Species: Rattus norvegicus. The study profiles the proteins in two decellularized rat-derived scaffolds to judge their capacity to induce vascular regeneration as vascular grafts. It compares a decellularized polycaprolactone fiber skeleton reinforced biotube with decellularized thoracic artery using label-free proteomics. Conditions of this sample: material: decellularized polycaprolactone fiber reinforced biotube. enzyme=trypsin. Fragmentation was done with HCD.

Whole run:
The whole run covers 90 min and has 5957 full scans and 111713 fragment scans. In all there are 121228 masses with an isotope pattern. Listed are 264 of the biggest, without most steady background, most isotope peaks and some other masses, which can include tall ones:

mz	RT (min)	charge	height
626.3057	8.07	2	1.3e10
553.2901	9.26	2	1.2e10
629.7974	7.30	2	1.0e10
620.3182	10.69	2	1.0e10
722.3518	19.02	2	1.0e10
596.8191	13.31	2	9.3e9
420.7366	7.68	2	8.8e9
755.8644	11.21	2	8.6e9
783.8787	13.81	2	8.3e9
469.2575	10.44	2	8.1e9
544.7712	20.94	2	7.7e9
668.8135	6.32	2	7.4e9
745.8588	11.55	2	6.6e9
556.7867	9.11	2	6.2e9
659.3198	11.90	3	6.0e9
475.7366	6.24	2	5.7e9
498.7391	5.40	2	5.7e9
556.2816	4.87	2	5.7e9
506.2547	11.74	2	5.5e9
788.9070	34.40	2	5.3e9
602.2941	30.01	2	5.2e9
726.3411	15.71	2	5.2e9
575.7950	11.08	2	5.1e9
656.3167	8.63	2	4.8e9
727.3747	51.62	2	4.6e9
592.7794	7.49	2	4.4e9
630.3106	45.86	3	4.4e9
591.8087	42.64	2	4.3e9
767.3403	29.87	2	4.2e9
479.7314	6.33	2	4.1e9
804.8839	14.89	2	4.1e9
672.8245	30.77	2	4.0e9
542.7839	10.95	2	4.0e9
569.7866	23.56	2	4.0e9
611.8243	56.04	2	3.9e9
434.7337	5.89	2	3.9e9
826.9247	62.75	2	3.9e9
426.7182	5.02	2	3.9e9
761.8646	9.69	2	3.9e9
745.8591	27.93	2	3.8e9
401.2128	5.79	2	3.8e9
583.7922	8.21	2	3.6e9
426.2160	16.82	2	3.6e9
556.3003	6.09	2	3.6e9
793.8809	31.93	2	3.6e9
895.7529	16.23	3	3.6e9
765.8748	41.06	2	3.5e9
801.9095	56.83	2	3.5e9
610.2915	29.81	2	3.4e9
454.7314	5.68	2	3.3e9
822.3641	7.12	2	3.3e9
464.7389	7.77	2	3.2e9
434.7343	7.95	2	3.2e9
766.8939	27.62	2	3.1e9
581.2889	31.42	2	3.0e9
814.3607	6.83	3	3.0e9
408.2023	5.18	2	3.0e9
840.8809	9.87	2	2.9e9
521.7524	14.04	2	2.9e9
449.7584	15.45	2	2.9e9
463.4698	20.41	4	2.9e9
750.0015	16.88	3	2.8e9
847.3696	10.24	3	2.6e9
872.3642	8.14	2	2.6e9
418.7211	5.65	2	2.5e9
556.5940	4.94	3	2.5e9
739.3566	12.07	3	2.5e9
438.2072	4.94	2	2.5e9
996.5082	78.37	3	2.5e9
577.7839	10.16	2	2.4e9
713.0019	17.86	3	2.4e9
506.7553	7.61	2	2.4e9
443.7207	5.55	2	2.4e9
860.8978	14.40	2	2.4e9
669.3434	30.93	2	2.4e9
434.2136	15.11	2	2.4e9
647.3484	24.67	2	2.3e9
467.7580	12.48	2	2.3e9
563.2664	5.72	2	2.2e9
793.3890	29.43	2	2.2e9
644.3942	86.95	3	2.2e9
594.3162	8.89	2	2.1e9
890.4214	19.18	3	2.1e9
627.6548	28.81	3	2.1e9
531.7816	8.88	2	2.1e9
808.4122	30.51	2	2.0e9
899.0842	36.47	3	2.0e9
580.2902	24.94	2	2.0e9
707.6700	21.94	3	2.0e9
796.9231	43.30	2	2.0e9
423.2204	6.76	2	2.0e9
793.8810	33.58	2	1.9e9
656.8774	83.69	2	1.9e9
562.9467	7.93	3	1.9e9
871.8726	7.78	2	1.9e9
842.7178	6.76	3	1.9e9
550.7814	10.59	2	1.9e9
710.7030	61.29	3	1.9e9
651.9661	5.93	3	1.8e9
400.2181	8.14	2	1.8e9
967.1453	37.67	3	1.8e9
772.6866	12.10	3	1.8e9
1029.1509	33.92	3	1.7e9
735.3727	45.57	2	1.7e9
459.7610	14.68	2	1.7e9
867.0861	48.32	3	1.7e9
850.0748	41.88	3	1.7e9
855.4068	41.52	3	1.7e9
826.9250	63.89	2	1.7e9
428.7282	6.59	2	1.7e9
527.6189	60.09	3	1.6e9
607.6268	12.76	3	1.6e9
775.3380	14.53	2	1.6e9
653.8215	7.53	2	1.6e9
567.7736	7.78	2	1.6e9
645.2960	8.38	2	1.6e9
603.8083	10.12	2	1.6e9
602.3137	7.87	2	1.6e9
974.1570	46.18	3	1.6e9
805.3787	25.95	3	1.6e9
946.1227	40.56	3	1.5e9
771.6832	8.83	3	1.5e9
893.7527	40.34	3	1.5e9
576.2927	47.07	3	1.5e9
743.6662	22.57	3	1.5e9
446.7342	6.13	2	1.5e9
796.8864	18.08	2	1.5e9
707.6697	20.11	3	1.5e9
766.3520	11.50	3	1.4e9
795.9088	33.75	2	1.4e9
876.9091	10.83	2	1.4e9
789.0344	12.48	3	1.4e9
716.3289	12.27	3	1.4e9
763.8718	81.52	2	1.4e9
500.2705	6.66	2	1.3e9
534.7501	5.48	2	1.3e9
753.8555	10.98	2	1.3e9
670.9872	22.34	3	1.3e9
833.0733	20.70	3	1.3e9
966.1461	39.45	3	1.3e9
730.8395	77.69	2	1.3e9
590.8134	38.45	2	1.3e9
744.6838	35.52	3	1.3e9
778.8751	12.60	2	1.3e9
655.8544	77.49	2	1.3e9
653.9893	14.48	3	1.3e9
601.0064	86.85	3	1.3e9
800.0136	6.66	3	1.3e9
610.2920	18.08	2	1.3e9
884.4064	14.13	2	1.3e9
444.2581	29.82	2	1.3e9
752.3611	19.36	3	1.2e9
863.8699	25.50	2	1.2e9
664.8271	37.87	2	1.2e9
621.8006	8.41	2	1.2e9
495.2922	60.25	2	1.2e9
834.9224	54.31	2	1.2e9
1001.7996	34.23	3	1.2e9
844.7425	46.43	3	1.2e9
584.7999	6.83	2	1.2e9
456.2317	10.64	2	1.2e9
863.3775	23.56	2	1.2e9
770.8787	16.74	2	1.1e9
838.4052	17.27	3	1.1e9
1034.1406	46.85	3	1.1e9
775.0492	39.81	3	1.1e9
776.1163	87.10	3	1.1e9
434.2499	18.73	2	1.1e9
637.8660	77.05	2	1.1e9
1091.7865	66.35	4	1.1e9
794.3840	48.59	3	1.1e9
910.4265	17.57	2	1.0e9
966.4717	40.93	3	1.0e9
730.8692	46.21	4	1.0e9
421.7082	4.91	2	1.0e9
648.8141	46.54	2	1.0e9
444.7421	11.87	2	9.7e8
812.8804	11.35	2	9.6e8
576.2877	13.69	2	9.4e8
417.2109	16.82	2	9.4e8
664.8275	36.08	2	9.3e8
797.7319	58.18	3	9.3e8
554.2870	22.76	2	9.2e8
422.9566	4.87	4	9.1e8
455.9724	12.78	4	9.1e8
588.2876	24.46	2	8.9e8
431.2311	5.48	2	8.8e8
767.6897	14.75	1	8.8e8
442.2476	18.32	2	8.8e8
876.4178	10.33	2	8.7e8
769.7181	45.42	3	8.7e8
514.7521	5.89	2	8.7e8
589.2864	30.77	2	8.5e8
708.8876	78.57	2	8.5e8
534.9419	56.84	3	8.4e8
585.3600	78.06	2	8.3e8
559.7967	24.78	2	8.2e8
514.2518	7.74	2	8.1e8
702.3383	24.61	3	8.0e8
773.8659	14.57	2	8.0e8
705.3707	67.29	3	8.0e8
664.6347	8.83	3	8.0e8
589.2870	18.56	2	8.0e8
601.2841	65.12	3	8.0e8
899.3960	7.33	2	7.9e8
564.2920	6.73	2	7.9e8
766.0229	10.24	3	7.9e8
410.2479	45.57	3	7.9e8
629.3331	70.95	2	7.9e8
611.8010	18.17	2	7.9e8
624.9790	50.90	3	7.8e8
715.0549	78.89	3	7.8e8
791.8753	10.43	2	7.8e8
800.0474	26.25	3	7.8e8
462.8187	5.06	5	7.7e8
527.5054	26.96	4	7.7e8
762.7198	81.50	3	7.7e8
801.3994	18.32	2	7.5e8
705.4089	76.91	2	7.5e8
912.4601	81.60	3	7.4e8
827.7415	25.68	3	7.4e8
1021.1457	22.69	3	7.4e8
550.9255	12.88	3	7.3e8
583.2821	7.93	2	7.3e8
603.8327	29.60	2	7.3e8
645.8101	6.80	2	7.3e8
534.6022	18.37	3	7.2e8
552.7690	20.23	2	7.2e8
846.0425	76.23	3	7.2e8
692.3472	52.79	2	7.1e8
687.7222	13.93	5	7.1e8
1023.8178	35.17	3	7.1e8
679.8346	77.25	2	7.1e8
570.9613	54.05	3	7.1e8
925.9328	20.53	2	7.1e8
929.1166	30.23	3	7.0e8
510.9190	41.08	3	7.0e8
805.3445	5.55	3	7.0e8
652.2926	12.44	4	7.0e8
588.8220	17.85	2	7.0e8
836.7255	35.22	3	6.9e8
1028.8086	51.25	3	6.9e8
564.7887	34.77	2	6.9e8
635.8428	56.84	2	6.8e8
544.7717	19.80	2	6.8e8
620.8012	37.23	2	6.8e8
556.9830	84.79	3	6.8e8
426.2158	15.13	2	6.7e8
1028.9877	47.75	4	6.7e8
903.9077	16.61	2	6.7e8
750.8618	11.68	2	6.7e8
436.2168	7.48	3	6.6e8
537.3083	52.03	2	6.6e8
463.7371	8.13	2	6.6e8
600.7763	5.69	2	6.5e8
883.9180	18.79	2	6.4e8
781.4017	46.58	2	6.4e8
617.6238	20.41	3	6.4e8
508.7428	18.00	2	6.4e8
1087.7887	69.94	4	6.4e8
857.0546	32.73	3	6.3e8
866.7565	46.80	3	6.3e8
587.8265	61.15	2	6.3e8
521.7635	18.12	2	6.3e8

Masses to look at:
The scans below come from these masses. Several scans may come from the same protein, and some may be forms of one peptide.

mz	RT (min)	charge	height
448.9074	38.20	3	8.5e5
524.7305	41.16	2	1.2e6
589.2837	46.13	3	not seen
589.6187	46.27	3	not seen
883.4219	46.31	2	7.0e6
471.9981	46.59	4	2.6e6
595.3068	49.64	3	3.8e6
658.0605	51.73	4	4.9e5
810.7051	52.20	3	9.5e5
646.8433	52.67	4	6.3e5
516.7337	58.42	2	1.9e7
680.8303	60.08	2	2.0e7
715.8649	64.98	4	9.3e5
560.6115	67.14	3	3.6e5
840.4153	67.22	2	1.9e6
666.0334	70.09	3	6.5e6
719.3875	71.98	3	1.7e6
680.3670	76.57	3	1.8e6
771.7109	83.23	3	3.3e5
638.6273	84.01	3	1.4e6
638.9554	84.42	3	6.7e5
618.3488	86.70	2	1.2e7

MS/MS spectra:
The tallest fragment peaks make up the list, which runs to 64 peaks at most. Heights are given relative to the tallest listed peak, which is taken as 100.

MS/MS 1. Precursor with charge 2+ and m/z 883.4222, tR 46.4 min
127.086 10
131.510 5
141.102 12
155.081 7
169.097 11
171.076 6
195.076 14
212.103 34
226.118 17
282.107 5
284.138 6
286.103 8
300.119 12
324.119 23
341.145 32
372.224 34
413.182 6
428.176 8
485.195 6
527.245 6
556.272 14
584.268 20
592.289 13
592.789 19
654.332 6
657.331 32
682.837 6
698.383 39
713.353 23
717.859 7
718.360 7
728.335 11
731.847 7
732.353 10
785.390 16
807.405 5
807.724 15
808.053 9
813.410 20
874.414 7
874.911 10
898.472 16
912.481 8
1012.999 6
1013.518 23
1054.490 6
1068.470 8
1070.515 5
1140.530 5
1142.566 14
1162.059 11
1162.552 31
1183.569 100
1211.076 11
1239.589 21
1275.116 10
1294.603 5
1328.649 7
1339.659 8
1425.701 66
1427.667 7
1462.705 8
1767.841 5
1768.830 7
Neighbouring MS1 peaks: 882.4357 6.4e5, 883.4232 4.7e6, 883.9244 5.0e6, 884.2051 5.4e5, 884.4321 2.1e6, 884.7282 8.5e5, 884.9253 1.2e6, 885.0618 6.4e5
Best hit: NPEPWETVDPTQPQK
Certainty: 0.99
Marked peaks: 195.076 b2-NH3 | 212.103 b2 | 324.119 b3-NH3 | 341.145 b3 | 372.224 y3 | 413.182 int EPW | 698.383 y6 | 713.353 y12++ | 813.410 y7 | 874.414 p-H2O++ | 874.911 p-NH3++ | 912.481 y8 | 1013.518 y9 | 1068.470 b9 | 1142.566 y10 | 1328.649 y11 | 1425.701 y12

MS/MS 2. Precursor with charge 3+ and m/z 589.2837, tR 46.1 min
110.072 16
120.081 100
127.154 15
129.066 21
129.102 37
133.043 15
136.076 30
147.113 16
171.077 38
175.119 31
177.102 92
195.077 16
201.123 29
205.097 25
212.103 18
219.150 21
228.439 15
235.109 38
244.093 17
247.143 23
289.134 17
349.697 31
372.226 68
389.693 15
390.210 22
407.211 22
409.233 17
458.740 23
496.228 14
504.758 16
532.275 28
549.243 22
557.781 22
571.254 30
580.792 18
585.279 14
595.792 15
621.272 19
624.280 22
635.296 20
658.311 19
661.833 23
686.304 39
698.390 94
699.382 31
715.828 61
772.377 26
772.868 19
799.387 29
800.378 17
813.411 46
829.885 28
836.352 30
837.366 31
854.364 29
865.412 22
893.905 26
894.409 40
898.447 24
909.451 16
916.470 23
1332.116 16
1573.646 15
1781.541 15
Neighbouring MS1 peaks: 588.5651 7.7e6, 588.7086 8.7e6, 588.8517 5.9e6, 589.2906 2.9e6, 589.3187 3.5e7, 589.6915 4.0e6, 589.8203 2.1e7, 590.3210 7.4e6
Same neutral mass as scan 1, in a different charge state and at about the same time. Recurring here: that scan's b2, y3, y6 and y7.
Best hit: NPEPWETVDPTQPQK
Certainty: 0.99
Marked peaks: 129.102 y1-H2O | 147.113 y1 | 195.077 b2-NH3 | 212.103 b2 | 349.697 y6++ | 372.226 y3 | 407.211 y7++ | 624.280 b5 | 698.390 y6 | 813.411 y7 | 836.352 b7-H2O | 854.364 b7

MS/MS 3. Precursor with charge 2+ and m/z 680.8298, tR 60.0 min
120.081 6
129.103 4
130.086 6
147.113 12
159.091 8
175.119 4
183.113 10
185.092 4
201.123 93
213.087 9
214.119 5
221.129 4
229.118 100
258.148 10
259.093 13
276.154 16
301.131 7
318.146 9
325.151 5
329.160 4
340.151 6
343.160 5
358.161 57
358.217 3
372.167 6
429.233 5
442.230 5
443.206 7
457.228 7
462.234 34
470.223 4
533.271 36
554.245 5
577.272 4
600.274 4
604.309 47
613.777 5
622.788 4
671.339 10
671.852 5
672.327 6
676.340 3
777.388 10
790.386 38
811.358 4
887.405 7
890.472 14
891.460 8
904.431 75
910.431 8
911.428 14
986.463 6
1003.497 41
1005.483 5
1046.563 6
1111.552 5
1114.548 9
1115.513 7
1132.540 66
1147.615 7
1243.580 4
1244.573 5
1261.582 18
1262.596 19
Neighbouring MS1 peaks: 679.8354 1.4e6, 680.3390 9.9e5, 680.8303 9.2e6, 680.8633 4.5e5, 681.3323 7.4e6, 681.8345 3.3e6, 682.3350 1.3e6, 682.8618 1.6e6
Best hit: VEEVNWAAWEK
Certainty: 0.99
Marked peaks: 129.103 y1-H2O | 130.086 y1-NH3 | 147.113 y1 | 159.091 Imm-W | 201.123 a2 | 214.119 int VN | 229.118 b2 | 258.148 y2-H2O | 259.093 int EE | 276.154 y2 | 301.131 int NW | 325.151 int EVN-H2O | 329.160 int WAA | 340.151 b3-H2O | 343.160 int EVN | 358.161 b3 | 372.167 int NWA | 429.233 a4 | 443.206 int NWAA | 457.228 b4 | 462.234 y3 | 533.271 y4 | 554.245 b5-NH3 | 604.309 y5 | 622.788 y10-NH3++ | 790.386 y6 | 811.358 b7-NH3 | 887.405 y7-NH3 | 904.431 y7 | 986.463 y8-NH3 | 1003.497 y8 | 1115.513 y9-NH3 | 1132.540 y9 | 1243.580 y10-H2O | 1244.573 y10-H2O isotope | 1261.582 y10 | 1262.596 y10 isotope

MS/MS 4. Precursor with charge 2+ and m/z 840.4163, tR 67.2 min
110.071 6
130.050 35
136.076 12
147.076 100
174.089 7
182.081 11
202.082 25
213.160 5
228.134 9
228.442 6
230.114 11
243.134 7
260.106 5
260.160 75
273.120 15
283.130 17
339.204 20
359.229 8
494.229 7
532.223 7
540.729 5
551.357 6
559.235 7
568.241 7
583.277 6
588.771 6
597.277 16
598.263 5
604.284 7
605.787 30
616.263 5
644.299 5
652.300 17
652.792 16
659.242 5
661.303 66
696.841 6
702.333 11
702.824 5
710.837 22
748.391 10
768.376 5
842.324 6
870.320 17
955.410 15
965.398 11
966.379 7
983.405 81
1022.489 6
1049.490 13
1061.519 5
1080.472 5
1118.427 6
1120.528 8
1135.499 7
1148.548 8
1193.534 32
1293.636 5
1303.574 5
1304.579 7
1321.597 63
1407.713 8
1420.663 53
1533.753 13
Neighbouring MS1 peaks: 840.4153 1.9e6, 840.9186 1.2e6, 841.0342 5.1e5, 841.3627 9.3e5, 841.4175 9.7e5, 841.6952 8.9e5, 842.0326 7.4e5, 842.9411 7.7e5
Best hit: NSASEEDHLPLQVLQ
Certainty: 0.99
Marked peaks: 110.071 Imm-H | 130.050 y1-NH3 | 147.076 y1 | 174.089 a2 | 202.082 b2 | 213.160 int VL | 228.134 int QV | 243.134 y2-NH3 | 260.160 y2 | 273.120 b3 | 339.204 int PLQ | 359.229 y3 | 532.223 b10-NH3++ | 540.729 b10++ | 551.357 int PLQVL | 597.277 b11++ | 652.300 b12-H2O++ | 652.792 b12-NH3++ | 661.303 b12++ | 710.837 b13++ | 842.324 a8 | 870.320 b8 | 955.410 a9 | 965.398 b9-H2O | 966.379 b9-NH3 | 983.405 b9 | 1193.534 b11 | 1304.579 b12-NH3 | 1321.597 b12 | 1407.713 y12 | 1420.663 b13 | 1533.753 b14

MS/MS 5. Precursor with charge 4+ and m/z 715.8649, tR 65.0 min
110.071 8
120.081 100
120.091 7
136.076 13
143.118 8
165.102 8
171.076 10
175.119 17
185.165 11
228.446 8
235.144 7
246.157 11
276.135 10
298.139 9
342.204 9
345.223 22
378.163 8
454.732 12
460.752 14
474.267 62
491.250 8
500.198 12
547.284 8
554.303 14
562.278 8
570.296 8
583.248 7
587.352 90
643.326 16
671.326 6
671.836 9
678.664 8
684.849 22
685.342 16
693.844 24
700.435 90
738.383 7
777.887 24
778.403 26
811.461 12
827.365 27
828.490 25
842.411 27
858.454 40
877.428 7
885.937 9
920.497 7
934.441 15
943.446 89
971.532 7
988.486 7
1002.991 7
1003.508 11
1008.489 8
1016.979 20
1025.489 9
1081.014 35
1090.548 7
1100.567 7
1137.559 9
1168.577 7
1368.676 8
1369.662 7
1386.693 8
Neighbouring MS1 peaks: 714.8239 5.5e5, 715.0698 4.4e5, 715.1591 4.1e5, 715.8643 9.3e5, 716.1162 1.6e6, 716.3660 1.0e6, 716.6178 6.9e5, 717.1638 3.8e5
Best hit: IVEFHHSHIGQTPAESDFQLLEVAR
Certainty: 0.99
Marked peaks: 110.071 Imm-H | 120.081 Imm-F | 175.119 y1 | 185.165 a2 | 246.157 y2 | 276.135 int FQ | 298.139 int PAE | 342.204 b3 | 345.223 y3 | 474.267 y4 | 500.198 int PAESD | 570.296 b10-H2O++ | 587.352 y5 | 643.326 b11++ | 684.849 b12-H2O++ | 685.342 b12-NH3++ | 693.844 b12++ | 700.435 y6 | 777.887 b14++ | 811.461 y7-NH3 | 828.490 y7 | 842.411 b15++ | 877.428 b16-NH3++ | 885.937 b16++ | 934.441 b17-H2O++ | 943.446 b17++ | 1016.979 b18++ | 1081.014 b19++ | 1100.567 b9 | 1137.559 b20++ | 1368.676 b12-H2O | 1369.662 b12-NH3 | 1386.693 b12

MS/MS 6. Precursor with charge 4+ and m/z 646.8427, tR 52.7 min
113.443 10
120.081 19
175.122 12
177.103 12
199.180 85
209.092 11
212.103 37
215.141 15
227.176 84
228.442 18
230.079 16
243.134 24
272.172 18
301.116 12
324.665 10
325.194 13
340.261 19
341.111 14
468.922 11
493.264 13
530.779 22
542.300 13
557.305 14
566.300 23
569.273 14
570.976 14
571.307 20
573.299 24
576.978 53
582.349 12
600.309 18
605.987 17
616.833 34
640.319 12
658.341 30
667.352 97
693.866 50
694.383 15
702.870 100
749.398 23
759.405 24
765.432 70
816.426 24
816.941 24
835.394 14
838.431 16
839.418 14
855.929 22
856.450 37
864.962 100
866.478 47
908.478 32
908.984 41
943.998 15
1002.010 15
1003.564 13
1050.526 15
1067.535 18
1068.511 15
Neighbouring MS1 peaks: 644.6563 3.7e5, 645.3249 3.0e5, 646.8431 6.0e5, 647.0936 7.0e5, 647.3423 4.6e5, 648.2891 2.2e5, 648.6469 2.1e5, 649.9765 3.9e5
Best hit: LLLENDASPNLATTAGHTPLHTAAR
Certainty: 0.99
Marked peaks: 175.122 y1 | 199.180 a2 | 212.103 int PN | 215.141 int LE-CO | 227.176 b2 | 230.079 int ND | 243.134 int LE | 301.116 int NDA | 340.261 b3 | 468.922 y14+++ | 493.264 y9-H2O++ | 530.779 y10++ | 557.305 y11-H2O++ | 566.300 y11++ | 576.978 y17+++ | 605.987 y18+++ | 616.833 y12++ | 658.341 y13-H2O++ | 667.352 y13++ | 693.866 y14-H2O++ | 702.870 y14++ | 759.405 y15++ | 765.432 y7 | 816.426 y16++ | 838.431 b8-H2O | 839.418 b8-NH3 | 856.450 b8 | 864.962 y17++ | 866.478 y8 | 908.478 y18++ | 908.984 y18++ isotope | 943.998 y19++ | 1050.526 b10-NH3 | 1067.535 b10

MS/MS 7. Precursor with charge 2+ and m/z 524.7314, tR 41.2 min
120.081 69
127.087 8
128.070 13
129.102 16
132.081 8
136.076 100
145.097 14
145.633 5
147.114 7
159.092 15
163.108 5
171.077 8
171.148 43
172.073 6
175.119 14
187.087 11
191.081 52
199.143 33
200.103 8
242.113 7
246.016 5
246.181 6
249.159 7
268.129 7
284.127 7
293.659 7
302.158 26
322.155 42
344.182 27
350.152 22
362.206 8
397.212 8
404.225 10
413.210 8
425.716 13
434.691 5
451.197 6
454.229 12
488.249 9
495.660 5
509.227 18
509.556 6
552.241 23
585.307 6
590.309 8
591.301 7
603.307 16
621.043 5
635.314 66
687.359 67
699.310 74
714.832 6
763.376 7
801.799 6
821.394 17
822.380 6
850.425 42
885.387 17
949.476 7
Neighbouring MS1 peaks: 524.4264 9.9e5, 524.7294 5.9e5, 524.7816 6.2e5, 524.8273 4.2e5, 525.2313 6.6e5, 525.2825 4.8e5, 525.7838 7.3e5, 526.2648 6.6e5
Best hit: YWFTM(+15.99)ER
Certainty: 0.98
Marked peaks: 120.081 Imm-F | 136.076 Imm-Y | 159.092 Imm-W | 175.119 y1 | 322.155 a2 | 350.152 b2 | 434.691 y6-NH3++ | 451.197 y3 | 552.241 y4 | 635.314 y5-CH4SO | 699.310 y5 | 821.394 y6-CH4SO | 885.387 y6

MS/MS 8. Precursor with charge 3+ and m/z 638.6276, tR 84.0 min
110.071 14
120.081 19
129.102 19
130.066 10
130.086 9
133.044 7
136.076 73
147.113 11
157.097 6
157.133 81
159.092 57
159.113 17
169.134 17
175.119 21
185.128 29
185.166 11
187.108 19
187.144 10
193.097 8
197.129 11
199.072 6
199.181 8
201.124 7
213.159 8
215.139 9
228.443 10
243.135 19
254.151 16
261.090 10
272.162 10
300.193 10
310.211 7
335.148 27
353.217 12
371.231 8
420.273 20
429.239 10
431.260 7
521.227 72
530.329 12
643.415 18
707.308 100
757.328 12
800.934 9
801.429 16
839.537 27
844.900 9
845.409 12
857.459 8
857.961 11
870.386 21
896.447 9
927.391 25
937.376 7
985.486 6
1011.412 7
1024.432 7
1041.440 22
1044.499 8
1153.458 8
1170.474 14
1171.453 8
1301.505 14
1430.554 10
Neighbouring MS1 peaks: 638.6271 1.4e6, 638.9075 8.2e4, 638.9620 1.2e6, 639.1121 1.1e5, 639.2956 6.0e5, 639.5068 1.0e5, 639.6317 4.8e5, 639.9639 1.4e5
Best hit: AISVLEMENGYWWC(+57.02)R
Certainty: 0.99
Marked peaks: 133.044 Imm-C(cam) | 136.076 Imm-Y | 157.133 a2 | 159.092 Imm-W | 159.113 int SV-CO | 175.119 y1 | 185.128 b2 | 185.166 int VL-CO | 187.108 int SV | 201.124 int IS | 213.159 int VL | 215.139 int LE-CO | 243.135 int LE | 254.151 b3-H2O | 261.090 int EM | 272.162 b3 | 300.193 int ISV | 335.148 y2 | 353.217 b4-H2O | 371.231 b4 | 521.227 y3 | 707.308 y4 | 927.391 y6 | 1041.440 y7 | 1044.499 b10 | 1153.458 y8-NH3 | 1170.474 y8 | 1301.505 y9 | 1430.554 y10

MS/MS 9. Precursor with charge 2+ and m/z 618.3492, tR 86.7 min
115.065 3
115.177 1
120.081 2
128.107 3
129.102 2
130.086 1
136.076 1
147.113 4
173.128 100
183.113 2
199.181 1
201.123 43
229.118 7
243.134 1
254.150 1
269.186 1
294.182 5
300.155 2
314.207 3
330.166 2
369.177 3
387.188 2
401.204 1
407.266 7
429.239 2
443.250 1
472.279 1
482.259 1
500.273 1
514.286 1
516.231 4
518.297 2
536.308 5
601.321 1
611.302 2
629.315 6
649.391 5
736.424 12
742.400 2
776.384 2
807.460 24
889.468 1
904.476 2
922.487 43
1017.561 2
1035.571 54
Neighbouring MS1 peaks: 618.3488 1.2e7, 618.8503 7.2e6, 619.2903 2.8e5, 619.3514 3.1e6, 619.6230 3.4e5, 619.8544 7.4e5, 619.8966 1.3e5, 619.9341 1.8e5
Best hit: SILDASLELFK
Certainty: 0.99
Marked peaks: 120.081 Imm-F | 129.102 y1-H2O | 130.086 y1-NH3 | 147.113 y1 | 173.128 a2 | 183.113 b2-H2O | 201.123 b2 | 229.118 int LD | 243.134 int LE | 294.182 y2 | 300.155 int LDA | 314.207 b3 | 330.166 int SLE | 387.188 int LDAS | 401.204 int ASLE | 407.266 y3 | 429.239 b4 | 443.250 int SLEL | 472.279 a5 | 482.259 b5-H2O | 500.273 b5 | 518.297 y4-H2O | 536.308 y4 | 649.391 y5 | 736.424 y6 | 807.460 y7 | 904.476 y8-H2O | 922.487 y8 | 1017.561 y9-H2O | 1035.571 y9

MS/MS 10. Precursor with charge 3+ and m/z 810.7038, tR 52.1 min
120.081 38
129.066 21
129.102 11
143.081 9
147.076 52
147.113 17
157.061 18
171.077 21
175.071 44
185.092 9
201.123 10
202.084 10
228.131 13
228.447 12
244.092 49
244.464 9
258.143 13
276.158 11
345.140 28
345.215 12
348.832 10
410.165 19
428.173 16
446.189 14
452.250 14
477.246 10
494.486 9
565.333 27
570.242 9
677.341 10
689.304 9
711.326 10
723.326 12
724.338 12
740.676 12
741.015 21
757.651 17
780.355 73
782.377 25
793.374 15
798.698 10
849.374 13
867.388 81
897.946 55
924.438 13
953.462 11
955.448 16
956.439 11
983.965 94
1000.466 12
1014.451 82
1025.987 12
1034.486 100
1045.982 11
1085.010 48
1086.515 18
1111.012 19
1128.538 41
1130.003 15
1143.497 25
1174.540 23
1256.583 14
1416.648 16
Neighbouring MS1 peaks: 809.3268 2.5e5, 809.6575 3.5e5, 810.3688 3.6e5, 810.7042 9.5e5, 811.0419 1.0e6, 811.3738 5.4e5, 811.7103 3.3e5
Best hit: SSSTTGDGRPLDIEFSGSC(+57.02)SLEK
Certainty: 0.99
Marked peaks: 120.081 Imm-F | 129.102 y1-H2O | 147.076 a2 | 147.113 y1 | 157.061 b2-H2O | 175.071 b2 | 201.123 int SL | 244.092 b3-H2O | 258.143 y2-H2O | 276.158 y2 | 345.140 b4-H2O | 446.189 b5-H2O | 723.326 y6 | 780.355 y7 | 782.377 b15++ | 849.374 b9 | 867.388 y8 | 897.946 y16++ | 955.448 y17++ | 983.965 y18++ | 1014.451 y9 | 1025.987 y19-NH3++ | 1034.486 y19++ | 1085.010 y20++ | 1128.538 y21++ | 1143.497 y10 | 1174.540 b12 | 1256.583 y11 | 1416.648 b14

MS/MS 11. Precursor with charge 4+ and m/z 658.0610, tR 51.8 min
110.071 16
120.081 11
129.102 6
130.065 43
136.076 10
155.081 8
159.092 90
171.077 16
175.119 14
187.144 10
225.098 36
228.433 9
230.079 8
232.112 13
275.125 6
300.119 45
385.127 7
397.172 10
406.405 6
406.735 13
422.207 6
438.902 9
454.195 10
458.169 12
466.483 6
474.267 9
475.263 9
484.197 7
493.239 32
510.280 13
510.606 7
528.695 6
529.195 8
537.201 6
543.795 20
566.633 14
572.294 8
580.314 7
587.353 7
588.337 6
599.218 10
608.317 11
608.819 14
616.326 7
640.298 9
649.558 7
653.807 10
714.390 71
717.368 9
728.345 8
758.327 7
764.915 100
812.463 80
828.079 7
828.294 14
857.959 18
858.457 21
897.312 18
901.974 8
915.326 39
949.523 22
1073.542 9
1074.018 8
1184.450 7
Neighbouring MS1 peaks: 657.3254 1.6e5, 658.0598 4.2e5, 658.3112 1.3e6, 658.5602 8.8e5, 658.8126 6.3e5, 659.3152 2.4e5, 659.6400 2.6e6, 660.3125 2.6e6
Best hit: SHC(+57.02)VDDNSWTLVEHHPQLGLER
Certainty: 0.99
Marked peaks: 110.071 Imm-H | 159.092 Imm-W | 175.119 y1 | 225.098 b2 | 230.079 int DN | 275.125 int HH | 300.119 b5++ | 385.127 b3 | 406.735 y7++ | 438.902 y11+++ | 458.169 b8++ | 474.267 y4 | 475.263 y8++ | 484.197 b4 | 510.280 y13+++ | 543.795 y9++ | 587.353 y5 | 599.218 b5 | 608.317 y10++ | 608.819 y10++ isotope | 653.807 p-NH3++++ | 714.390 y12++ | 764.915 y13++ | 812.463 y7 | 828.294 b7 | 857.959 y14++ | 858.457 y14++ isotope | 897.312 b8-H2O | 915.326 b8 | 949.523 y8 | 1184.450 b10-H2O

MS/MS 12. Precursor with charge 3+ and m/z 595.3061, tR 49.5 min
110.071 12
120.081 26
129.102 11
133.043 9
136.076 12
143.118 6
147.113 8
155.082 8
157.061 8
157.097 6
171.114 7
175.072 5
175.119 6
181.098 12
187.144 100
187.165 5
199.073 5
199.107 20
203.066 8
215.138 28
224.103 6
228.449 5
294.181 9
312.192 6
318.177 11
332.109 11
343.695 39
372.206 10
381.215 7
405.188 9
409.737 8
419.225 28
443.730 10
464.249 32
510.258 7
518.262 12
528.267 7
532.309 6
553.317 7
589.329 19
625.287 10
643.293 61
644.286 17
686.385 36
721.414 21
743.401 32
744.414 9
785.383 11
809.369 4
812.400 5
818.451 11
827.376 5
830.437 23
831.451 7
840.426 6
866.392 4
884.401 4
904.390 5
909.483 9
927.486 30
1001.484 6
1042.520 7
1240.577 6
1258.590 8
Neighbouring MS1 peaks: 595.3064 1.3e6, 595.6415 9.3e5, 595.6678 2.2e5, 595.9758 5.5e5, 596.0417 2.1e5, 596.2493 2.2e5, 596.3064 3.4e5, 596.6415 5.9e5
Best hit: TLPTLSEDPSGPGITGNK
Certainty: 0.99
Marked peaks: 129.102 y1-H2O | 143.118 int GI-CO | 147.113 y1 | 155.082 int GP | 171.114 int GI | 181.098 int PT-H2O | 187.144 a2 | 199.107 int PT | 215.138 b2 | 294.181 b3-H2O | 312.192 b3 | 318.177 y3 | 332.109 int SED | 343.695 y7++ | 372.206 y8++ | 419.225 y4 | 464.249 y10++ | 528.267 int PTLSE | 532.309 y5 | 589.329 y6 | 643.293 int PTLSED | 686.385 y7 | 743.401 y8 | 830.437 y9 | 909.483 y10-H2O | 927.486 y10 | 1042.520 y11 | 1240.577 y13-H2O | 1258.590 y13

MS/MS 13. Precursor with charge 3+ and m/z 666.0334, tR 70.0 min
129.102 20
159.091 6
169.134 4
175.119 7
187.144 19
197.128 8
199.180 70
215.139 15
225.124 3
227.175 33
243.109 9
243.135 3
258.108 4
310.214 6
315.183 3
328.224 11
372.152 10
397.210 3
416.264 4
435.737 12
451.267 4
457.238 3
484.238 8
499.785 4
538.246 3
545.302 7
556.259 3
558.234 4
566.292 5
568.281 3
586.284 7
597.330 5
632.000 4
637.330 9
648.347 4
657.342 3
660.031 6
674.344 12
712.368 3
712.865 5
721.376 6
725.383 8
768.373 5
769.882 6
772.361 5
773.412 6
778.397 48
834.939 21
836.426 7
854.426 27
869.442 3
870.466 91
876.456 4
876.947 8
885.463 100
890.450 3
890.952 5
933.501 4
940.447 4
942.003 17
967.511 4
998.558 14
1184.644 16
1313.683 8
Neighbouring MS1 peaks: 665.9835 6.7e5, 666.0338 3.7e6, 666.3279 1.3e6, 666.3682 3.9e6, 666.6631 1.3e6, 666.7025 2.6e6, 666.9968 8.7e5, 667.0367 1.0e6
Best hit: LLTINQEWKPVEELQR
Certainty: 0.99
Marked peaks: 159.091 Imm-W | 169.134 int PV-CO | 175.119 y1 | 187.144 int LT-CO | 197.128 int PV | 199.180 a2 | 215.139 int LT | 225.124 int EL-H2O | 227.175 b2 | 243.109 int NQ | 243.135 int EL | 258.108 int QE | 310.214 b3-H2O | 315.183 int WK | 328.224 b3 | 372.152 int NQE | 416.264 y3 | 435.737 y7++ | 457.238 int TINQ | 499.785 y8++ | 545.302 y4 | 558.234 int NQEW | 648.347 y10-H2O++ | 657.342 y10++ | 660.031 p-H2O+++ | 674.344 y5 | 712.368 y11-H2O++ | 712.865 y11-NH3++ | 721.376 y11++ | 769.882 y12-NH3++ | 773.412 y6 | 778.397 y12++ | 834.939 y13++ | 870.466 y7 | 876.456 y14-H2O++ | 876.947 y14-NH3++ | 885.463 y14++ | 933.501 y15-NH3++ | 942.003 y15++ | 998.558 y8 | 1184.644 y9 | 1313.683 y10

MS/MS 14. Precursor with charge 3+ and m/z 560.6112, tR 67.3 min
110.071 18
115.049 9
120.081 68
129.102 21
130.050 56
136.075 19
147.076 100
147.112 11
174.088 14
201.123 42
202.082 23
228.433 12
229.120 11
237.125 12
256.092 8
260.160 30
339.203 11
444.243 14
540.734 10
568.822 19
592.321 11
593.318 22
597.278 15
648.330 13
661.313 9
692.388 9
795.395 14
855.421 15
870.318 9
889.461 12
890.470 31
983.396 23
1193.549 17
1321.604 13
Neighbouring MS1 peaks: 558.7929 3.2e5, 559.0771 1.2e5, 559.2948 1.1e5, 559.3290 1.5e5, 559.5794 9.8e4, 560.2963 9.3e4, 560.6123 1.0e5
The same neutral mass as scan 4, in a different charge state and at about the same time. The peaks in common include that scan's b9, b10++, b11, b11++, b12, b12++, y1 and y2.
Best hit: NSASEEDHLPLQVLQ
Certainty: 0.99
Marked peaks: 110.071 Imm-H | 130.050 y1-NH3 | 147.076 y1 | 174.088 a2 | 202.082 b2 | 256.092 b3-NH3 | 260.160 y2 | 339.203 int PLQ | 540.734 b10++ | 597.278 b11++ | 661.313 b12++ | 870.318 b8 | 983.396 b9 | 1193.549 b11 | 1321.604 b12

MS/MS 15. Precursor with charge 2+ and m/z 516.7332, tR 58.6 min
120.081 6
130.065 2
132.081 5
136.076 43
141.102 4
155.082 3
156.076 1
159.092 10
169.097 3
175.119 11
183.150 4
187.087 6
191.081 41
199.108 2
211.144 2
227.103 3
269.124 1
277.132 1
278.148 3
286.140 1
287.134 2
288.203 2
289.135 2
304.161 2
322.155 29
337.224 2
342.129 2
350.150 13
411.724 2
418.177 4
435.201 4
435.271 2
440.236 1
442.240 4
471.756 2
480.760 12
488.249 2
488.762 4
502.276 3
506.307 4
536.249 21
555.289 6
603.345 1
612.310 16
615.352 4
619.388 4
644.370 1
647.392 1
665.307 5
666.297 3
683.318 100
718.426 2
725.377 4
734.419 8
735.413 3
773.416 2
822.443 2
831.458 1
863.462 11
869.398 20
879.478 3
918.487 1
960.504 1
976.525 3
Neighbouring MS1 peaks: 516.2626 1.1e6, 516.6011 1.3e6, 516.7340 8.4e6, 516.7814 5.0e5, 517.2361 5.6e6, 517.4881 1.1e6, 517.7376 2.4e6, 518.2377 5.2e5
Against scan 7, this peptide measures about 16.00 Da lighter. Shared peaks include scan 7's b2 and y1. Moved by the same mass: that scan's y3 to 435.201, y4 to 536.249, y5 to 683.318, y6 to 869.398.
Best hit: YWFTMER
Certainty: 0.99
Marked peaks: 120.081 Imm-F | 136.076 Imm-Y | 159.092 Imm-W | 175.119 y1 | 287.134 y2-NH3 | 304.161 y2 | 322.155 a2 | 350.150 b2 | 418.177 y3-NH3 | 435.201 y3 | 536.249 y4 | 665.307 y5-H2O | 666.297 y5-NH3 | 683.318 y5 | 869.398 y6
Another precursor seems to contribute: APEDLAFLR/2 at m/z 516.28, with 169.097 b2 | 288.203 y2 | 435.271 y3 | 506.307 y4 | 619.388 y5 | 734.419 y6 | 863.462 y7

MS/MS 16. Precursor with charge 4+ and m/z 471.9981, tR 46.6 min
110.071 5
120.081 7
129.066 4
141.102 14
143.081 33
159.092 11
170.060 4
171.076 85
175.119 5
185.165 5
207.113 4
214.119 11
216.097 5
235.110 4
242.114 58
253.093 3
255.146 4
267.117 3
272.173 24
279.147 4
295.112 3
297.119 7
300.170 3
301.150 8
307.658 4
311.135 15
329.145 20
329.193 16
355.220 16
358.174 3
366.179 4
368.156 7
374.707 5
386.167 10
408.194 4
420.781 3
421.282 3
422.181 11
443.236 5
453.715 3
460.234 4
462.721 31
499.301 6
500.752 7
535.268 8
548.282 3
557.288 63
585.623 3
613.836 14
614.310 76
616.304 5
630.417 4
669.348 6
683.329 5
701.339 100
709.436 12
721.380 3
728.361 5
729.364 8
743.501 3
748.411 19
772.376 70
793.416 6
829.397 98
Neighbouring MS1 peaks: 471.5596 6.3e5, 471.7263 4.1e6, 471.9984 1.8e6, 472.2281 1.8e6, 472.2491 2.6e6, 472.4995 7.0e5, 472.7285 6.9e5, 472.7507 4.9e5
Best hit: IWGSSQLIDHPHLEPR
Certainty: 0.99
Marked peaks: 110.071 Imm-H | 159.092 Imm-W | 175.119 y1 | 255.146 y2-NH3 | 272.173 y2 | 300.170 b2 | 329.193 a3 | 366.179 int IDH | 374.707 y6++ | 443.236 y7++ | 500.752 y8++ | 548.282 y9-H2O++ | 557.288 y9++ | 613.836 y10++ | 669.348 y11-NH3++ | 721.380 y12++ | 748.411 y6 | 793.416 y14++

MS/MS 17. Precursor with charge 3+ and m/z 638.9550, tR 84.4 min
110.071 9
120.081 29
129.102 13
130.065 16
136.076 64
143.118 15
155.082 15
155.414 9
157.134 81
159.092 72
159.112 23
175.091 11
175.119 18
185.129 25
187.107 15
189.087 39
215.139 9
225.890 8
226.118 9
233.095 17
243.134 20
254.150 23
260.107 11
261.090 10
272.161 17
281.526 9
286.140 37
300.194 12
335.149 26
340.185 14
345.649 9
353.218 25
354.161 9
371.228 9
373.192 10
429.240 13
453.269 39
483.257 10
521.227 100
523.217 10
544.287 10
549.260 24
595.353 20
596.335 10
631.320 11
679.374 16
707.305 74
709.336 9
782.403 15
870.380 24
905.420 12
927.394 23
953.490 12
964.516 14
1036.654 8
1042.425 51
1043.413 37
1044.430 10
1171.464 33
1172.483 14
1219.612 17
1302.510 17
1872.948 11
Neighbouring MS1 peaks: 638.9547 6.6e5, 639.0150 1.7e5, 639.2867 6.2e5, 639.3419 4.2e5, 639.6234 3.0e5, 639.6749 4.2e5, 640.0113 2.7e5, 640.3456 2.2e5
Relative to scan 8, this peptide measures about 0.98 Da heavier. Recurring here: that scan's b2, b3, b4, y1, y2, y3, y4 and y6. Shifted by that mass: scan 8's y7 to 1042.425, y8 to 1171.464, y9 to 1302.510.
Best hit: AISVLEMEN(+0.98)GYWWC(+57.02)R
Certainty: 0.99
Marked peaks: 136.076 Imm-Y | 157.134 a2 | 159.092 Imm-W | 159.112 int SV-CO | 175.119 y1 | 185.129 b2 | 187.107 int SV | 215.139 int LE-CO | 233.095 int EM-CO | 243.134 int LE | 254.150 b3-H2O | 261.090 int EM | 272.161 b3 | 300.194 int ISV | 335.149 y2 | 345.649 y4-NH3++ | 353.218 b4-H2O | 354.161 y4++ | 371.228 b4 | 521.227 y3 | 595.353 b6-H2O | 707.305 y4 | 870.380 y5 | 927.394 y6 | 1042.425 y7 | 1171.464 y8 | 1302.510 y9

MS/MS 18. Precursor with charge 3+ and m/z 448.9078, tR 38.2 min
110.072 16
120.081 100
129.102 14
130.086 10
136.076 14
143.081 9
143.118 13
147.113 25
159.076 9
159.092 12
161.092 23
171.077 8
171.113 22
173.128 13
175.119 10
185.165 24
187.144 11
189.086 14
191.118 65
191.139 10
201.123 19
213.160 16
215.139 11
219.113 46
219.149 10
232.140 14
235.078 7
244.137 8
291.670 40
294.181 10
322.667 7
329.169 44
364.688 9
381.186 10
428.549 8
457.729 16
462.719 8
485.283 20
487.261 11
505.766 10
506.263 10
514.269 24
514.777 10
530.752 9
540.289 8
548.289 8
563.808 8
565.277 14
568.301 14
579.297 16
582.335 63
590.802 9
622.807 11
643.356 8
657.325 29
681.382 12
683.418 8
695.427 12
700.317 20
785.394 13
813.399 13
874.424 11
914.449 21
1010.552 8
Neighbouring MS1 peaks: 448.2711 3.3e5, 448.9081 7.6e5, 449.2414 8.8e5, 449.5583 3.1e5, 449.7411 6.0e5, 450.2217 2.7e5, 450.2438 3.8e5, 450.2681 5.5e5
Best hit: AFVLTLC(+57.02)HQQK
Certainty: 0.99
Marked peaks: 110.072 Imm-H | 120.081 Imm-F | 129.102 y1-H2O | 130.086 y1-NH3 | 147.113 y1 | 191.118 a2 | 219.113 b2 | 457.729 y7++ | 505.766 y8-NH3++ | 506.263 y8-NH3++ isotope | 514.269 y8++ | 540.289 y4 | 563.808 y9++ | 590.802 b10-H2O++ | 700.317 y5 | 813.399 y6 | 914.449 y7

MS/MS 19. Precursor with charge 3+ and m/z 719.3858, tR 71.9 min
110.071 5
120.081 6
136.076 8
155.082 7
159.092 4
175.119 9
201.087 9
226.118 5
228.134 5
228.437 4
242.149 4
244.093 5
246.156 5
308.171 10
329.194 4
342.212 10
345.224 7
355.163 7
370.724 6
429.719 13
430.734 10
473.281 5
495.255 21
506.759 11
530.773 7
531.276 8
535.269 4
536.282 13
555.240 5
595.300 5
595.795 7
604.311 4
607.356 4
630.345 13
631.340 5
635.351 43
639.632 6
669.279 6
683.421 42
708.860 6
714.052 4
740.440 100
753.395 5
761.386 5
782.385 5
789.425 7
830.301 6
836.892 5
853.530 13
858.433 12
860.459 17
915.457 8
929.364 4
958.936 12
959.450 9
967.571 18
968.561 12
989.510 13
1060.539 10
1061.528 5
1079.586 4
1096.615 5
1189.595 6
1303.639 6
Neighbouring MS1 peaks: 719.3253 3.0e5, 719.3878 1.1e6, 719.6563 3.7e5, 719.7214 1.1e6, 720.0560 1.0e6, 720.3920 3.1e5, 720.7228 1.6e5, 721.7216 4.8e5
Best hit: GIHVEVPGAEAENLGPLQVAR
Certainty: 0.99
Marked peaks: 110.071 Imm-H | 155.082 int PG | 175.119 y1 | 201.087 int AE | 226.118 int PGA | 228.134 int NL | 242.149 int LQ | 244.093 int EN | 246.156 y2 | 308.171 b3 | 342.212 y6++ | 345.224 y3 | 355.163 int PGAE | 370.724 y7++ | 430.734 b9++ | 473.281 y4 | 495.255 b10++ | 530.773 b11++ | 531.276 b11++ isotope | 536.282 b5 | 555.240 int PGAEAE | 595.300 b12++ | 607.356 a6 | 635.351 b6 | 683.421 y6 | 708.860 b14++ | 740.440 y7 | 789.425 b8 | 853.530 y8 | 860.459 b9 | 967.571 y9 | 989.510 b10 | 1060.539 b11 | 1079.586 y10-NH3 | 1096.615 y10 | 1189.595 b12 | 1303.639 b13

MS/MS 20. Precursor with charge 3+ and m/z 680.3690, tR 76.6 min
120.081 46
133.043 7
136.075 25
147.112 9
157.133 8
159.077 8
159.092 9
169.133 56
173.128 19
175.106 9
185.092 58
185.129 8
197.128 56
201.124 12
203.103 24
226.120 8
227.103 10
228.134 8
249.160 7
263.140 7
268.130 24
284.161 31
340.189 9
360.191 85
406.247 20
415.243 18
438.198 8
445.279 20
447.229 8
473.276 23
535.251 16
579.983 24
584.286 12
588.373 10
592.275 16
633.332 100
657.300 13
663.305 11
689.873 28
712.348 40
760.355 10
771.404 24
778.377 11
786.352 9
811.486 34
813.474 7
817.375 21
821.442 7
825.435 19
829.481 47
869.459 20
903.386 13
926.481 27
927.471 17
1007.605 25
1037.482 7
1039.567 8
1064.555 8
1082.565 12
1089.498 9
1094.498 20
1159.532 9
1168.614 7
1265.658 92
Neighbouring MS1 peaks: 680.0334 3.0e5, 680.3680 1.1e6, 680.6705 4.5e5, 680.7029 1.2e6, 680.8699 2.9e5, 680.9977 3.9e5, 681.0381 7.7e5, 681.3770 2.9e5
Best hit: TTVPVYLPEITIGAHQGSR
Certainty: 0.99
Marked peaks: 136.075 Imm-Y | 175.106 a2 | 185.092 b2-H2O | 203.103 b2 | 284.161 b3-H2O | 340.189 int LPE | 360.191 int PVY | 447.229 y4 | 473.276 int PVYL | 579.983 y16+++ | 584.286 y5 | 633.332 y12++ | 689.873 y13++ | 712.348 y7 | 771.404 y14++ | 825.435 y8 | 869.459 y16++ | 926.481 y9 | 1039.567 y10 | 1168.614 y11 | 1265.658 y12

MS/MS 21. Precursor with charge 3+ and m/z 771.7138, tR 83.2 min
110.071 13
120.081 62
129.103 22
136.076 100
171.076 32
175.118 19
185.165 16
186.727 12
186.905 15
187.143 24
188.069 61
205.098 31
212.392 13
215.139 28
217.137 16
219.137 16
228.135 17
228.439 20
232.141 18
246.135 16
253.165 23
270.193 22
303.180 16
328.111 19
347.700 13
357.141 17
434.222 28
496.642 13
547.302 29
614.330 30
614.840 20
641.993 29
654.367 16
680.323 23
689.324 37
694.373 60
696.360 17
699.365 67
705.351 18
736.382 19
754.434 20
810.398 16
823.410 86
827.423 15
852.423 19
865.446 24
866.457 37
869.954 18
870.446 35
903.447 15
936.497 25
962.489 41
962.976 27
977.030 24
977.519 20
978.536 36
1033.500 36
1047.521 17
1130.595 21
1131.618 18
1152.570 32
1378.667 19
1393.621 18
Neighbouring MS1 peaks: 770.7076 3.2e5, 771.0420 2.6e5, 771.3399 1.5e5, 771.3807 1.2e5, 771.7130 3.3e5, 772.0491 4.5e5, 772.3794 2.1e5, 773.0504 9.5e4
Best hit: LRPDVN(+0.98)SSYQDTLEFLMAGR
Certainty: 0.95
Marked peaks: 120.081 Imm-F | 136.076 Imm-Y | 175.118 y1 | 187.143 int TL-CO | 215.139 int TL | 232.141 y2 | 253.165 b2-NH3 | 270.193 b2 | 303.180 y3 | 434.222 y4 | 547.302 y5 | 680.323 b12-H2O++ | 689.324 b12++ | 694.373 y6 | 696.360 b6 | 823.410 y7 | 852.423 b8-H2O | 870.446 b8 | 936.497 y8 | 1033.500 b9 | 1152.570 y10

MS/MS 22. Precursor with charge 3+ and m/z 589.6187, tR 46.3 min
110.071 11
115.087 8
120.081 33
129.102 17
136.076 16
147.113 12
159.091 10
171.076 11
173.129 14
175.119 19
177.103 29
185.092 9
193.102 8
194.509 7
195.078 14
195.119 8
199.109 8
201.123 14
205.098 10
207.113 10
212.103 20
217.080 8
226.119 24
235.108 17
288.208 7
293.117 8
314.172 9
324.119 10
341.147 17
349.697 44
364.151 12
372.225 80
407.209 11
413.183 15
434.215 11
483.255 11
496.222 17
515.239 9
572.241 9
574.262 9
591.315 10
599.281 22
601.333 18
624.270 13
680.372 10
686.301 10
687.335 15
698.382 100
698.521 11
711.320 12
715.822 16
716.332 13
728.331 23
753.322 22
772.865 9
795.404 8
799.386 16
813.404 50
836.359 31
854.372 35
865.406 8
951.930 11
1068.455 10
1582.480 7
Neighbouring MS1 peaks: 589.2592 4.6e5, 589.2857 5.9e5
Best hit: NPEPWETVDPTQPQK via the M+1 peak
Certainty: 0.95
Marked peaks: 129.102 y1-H2O | 147.113 y1 | 159.091 Imm-W | 173.129 int TV-CO | 195.078 b2-NH3 | 199.109 int PT | 201.123 int TV | 212.103 b2 | 226.119 int QP | 324.119 b3-NH3 | 341.147 b3 | 349.697 y6++ | 372.225 y3 | 407.209 y7++ | 413.183 int EPW | 483.255 y4-NH3 | 601.333 y5 | 624.270 b5 | 680.372 y6-H2O | 698.382 y6 | 753.322 b6 | 795.404 y7-H2O | 813.404 y7 | 836.359 b7-H2O | 854.372 b7 | 1068.455 b9

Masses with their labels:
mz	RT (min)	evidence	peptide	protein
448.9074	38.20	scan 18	AFVLTLC(+57.02)HQQK	Grb10
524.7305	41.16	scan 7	YWFTM(+15.99)ER	Atp6ap1
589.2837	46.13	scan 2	NPEPWETVDPTQPQK	Nmes1
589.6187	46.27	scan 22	NPEPWETVDPTQPQK via the M+1 peak	Nmes1
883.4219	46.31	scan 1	NPEPWETVDPTQPQK	Nmes1
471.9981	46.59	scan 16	IWGSSQLIDHPHLEPR	Ptpa
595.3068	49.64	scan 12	TLPTLSEDPSGPGITGNK	Trpv2
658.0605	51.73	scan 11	SHC(+57.02)VDDNSWTLVEHHPQLGLER	Grb10
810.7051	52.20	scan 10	SSSTTGDGRPLDIEFSGSC(+57.02)SLEK	Ndufa10
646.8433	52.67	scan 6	LLLENDASPNLATTAGHTPLHTAAR	Ank1
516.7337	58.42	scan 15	YWFTMER	Atp6ap1
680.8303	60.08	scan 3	VEEVNWAAWEK	Trpv2
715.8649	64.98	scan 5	IVEFHHSHIGQTPAESDFQLLEVAR	Farp1
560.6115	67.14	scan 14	NSASEEDHLPLQVLQ	Trpv2
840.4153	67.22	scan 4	NSASEEDHLPLQVLQ	Trpv2
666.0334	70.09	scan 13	LLTINQEWKPVEELQR	Nmes1
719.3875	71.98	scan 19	GIHVEVPGAEAENLGPLQVAR	Etfb
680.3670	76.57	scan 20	TTVPVYLPEITIGAHQGSR	Ndufa10
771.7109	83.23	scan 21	LRPDVN(+0.98)SSYQDTLEFLMAGR	Farp1
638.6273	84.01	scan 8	AISVLEMENGYWWC(+57.02)R	Trpv2
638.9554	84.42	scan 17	AISVLEMEN(+0.98)GYWWC(+57.02)R	Trpv2
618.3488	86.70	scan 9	SILDASLELFK	Trpv2

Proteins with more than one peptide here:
- Scans 1, 2, 13 and 22: 2 peptides of Normal mucosa of esophagus-specific gene 1 protein (Nmes1, Q5RK28). These scans cover residues 47-77 of its 83 residues.
- Scans 3, 4, 8, 9, 12, 14 and 17: 5 peptides of Transient receptor potential cation channel subfamily V member 2 (Trpv2, Q9WUD2). These scans cover residues 592-602, 665-679, 707-735 and 745-759 of its 761 residues.
- Scans 5 and 21: 2 peptides of FERM, ARHGEF and pleckstrin domain-containing protein 1 (Farp1, F1LYQ8). These scans cover residues 196-220 and 280-299 of its 1049 residues.
- Scans 10 and 20: 2 peptides of NADH dehydrogenase [ubiquinone] 1 alpha subcomplex subunit 10, mitochondrial (Ndufa10, Q561S0). These scans cover residues 94-116 and 308-326 of its 355 residues.
- Scans 11 and 18: 2 peptides of Growth factor receptor-bound protein 10 (Grb10, P0CE43). These scans cover residues 206-227 and 533-543 of its 599 residues.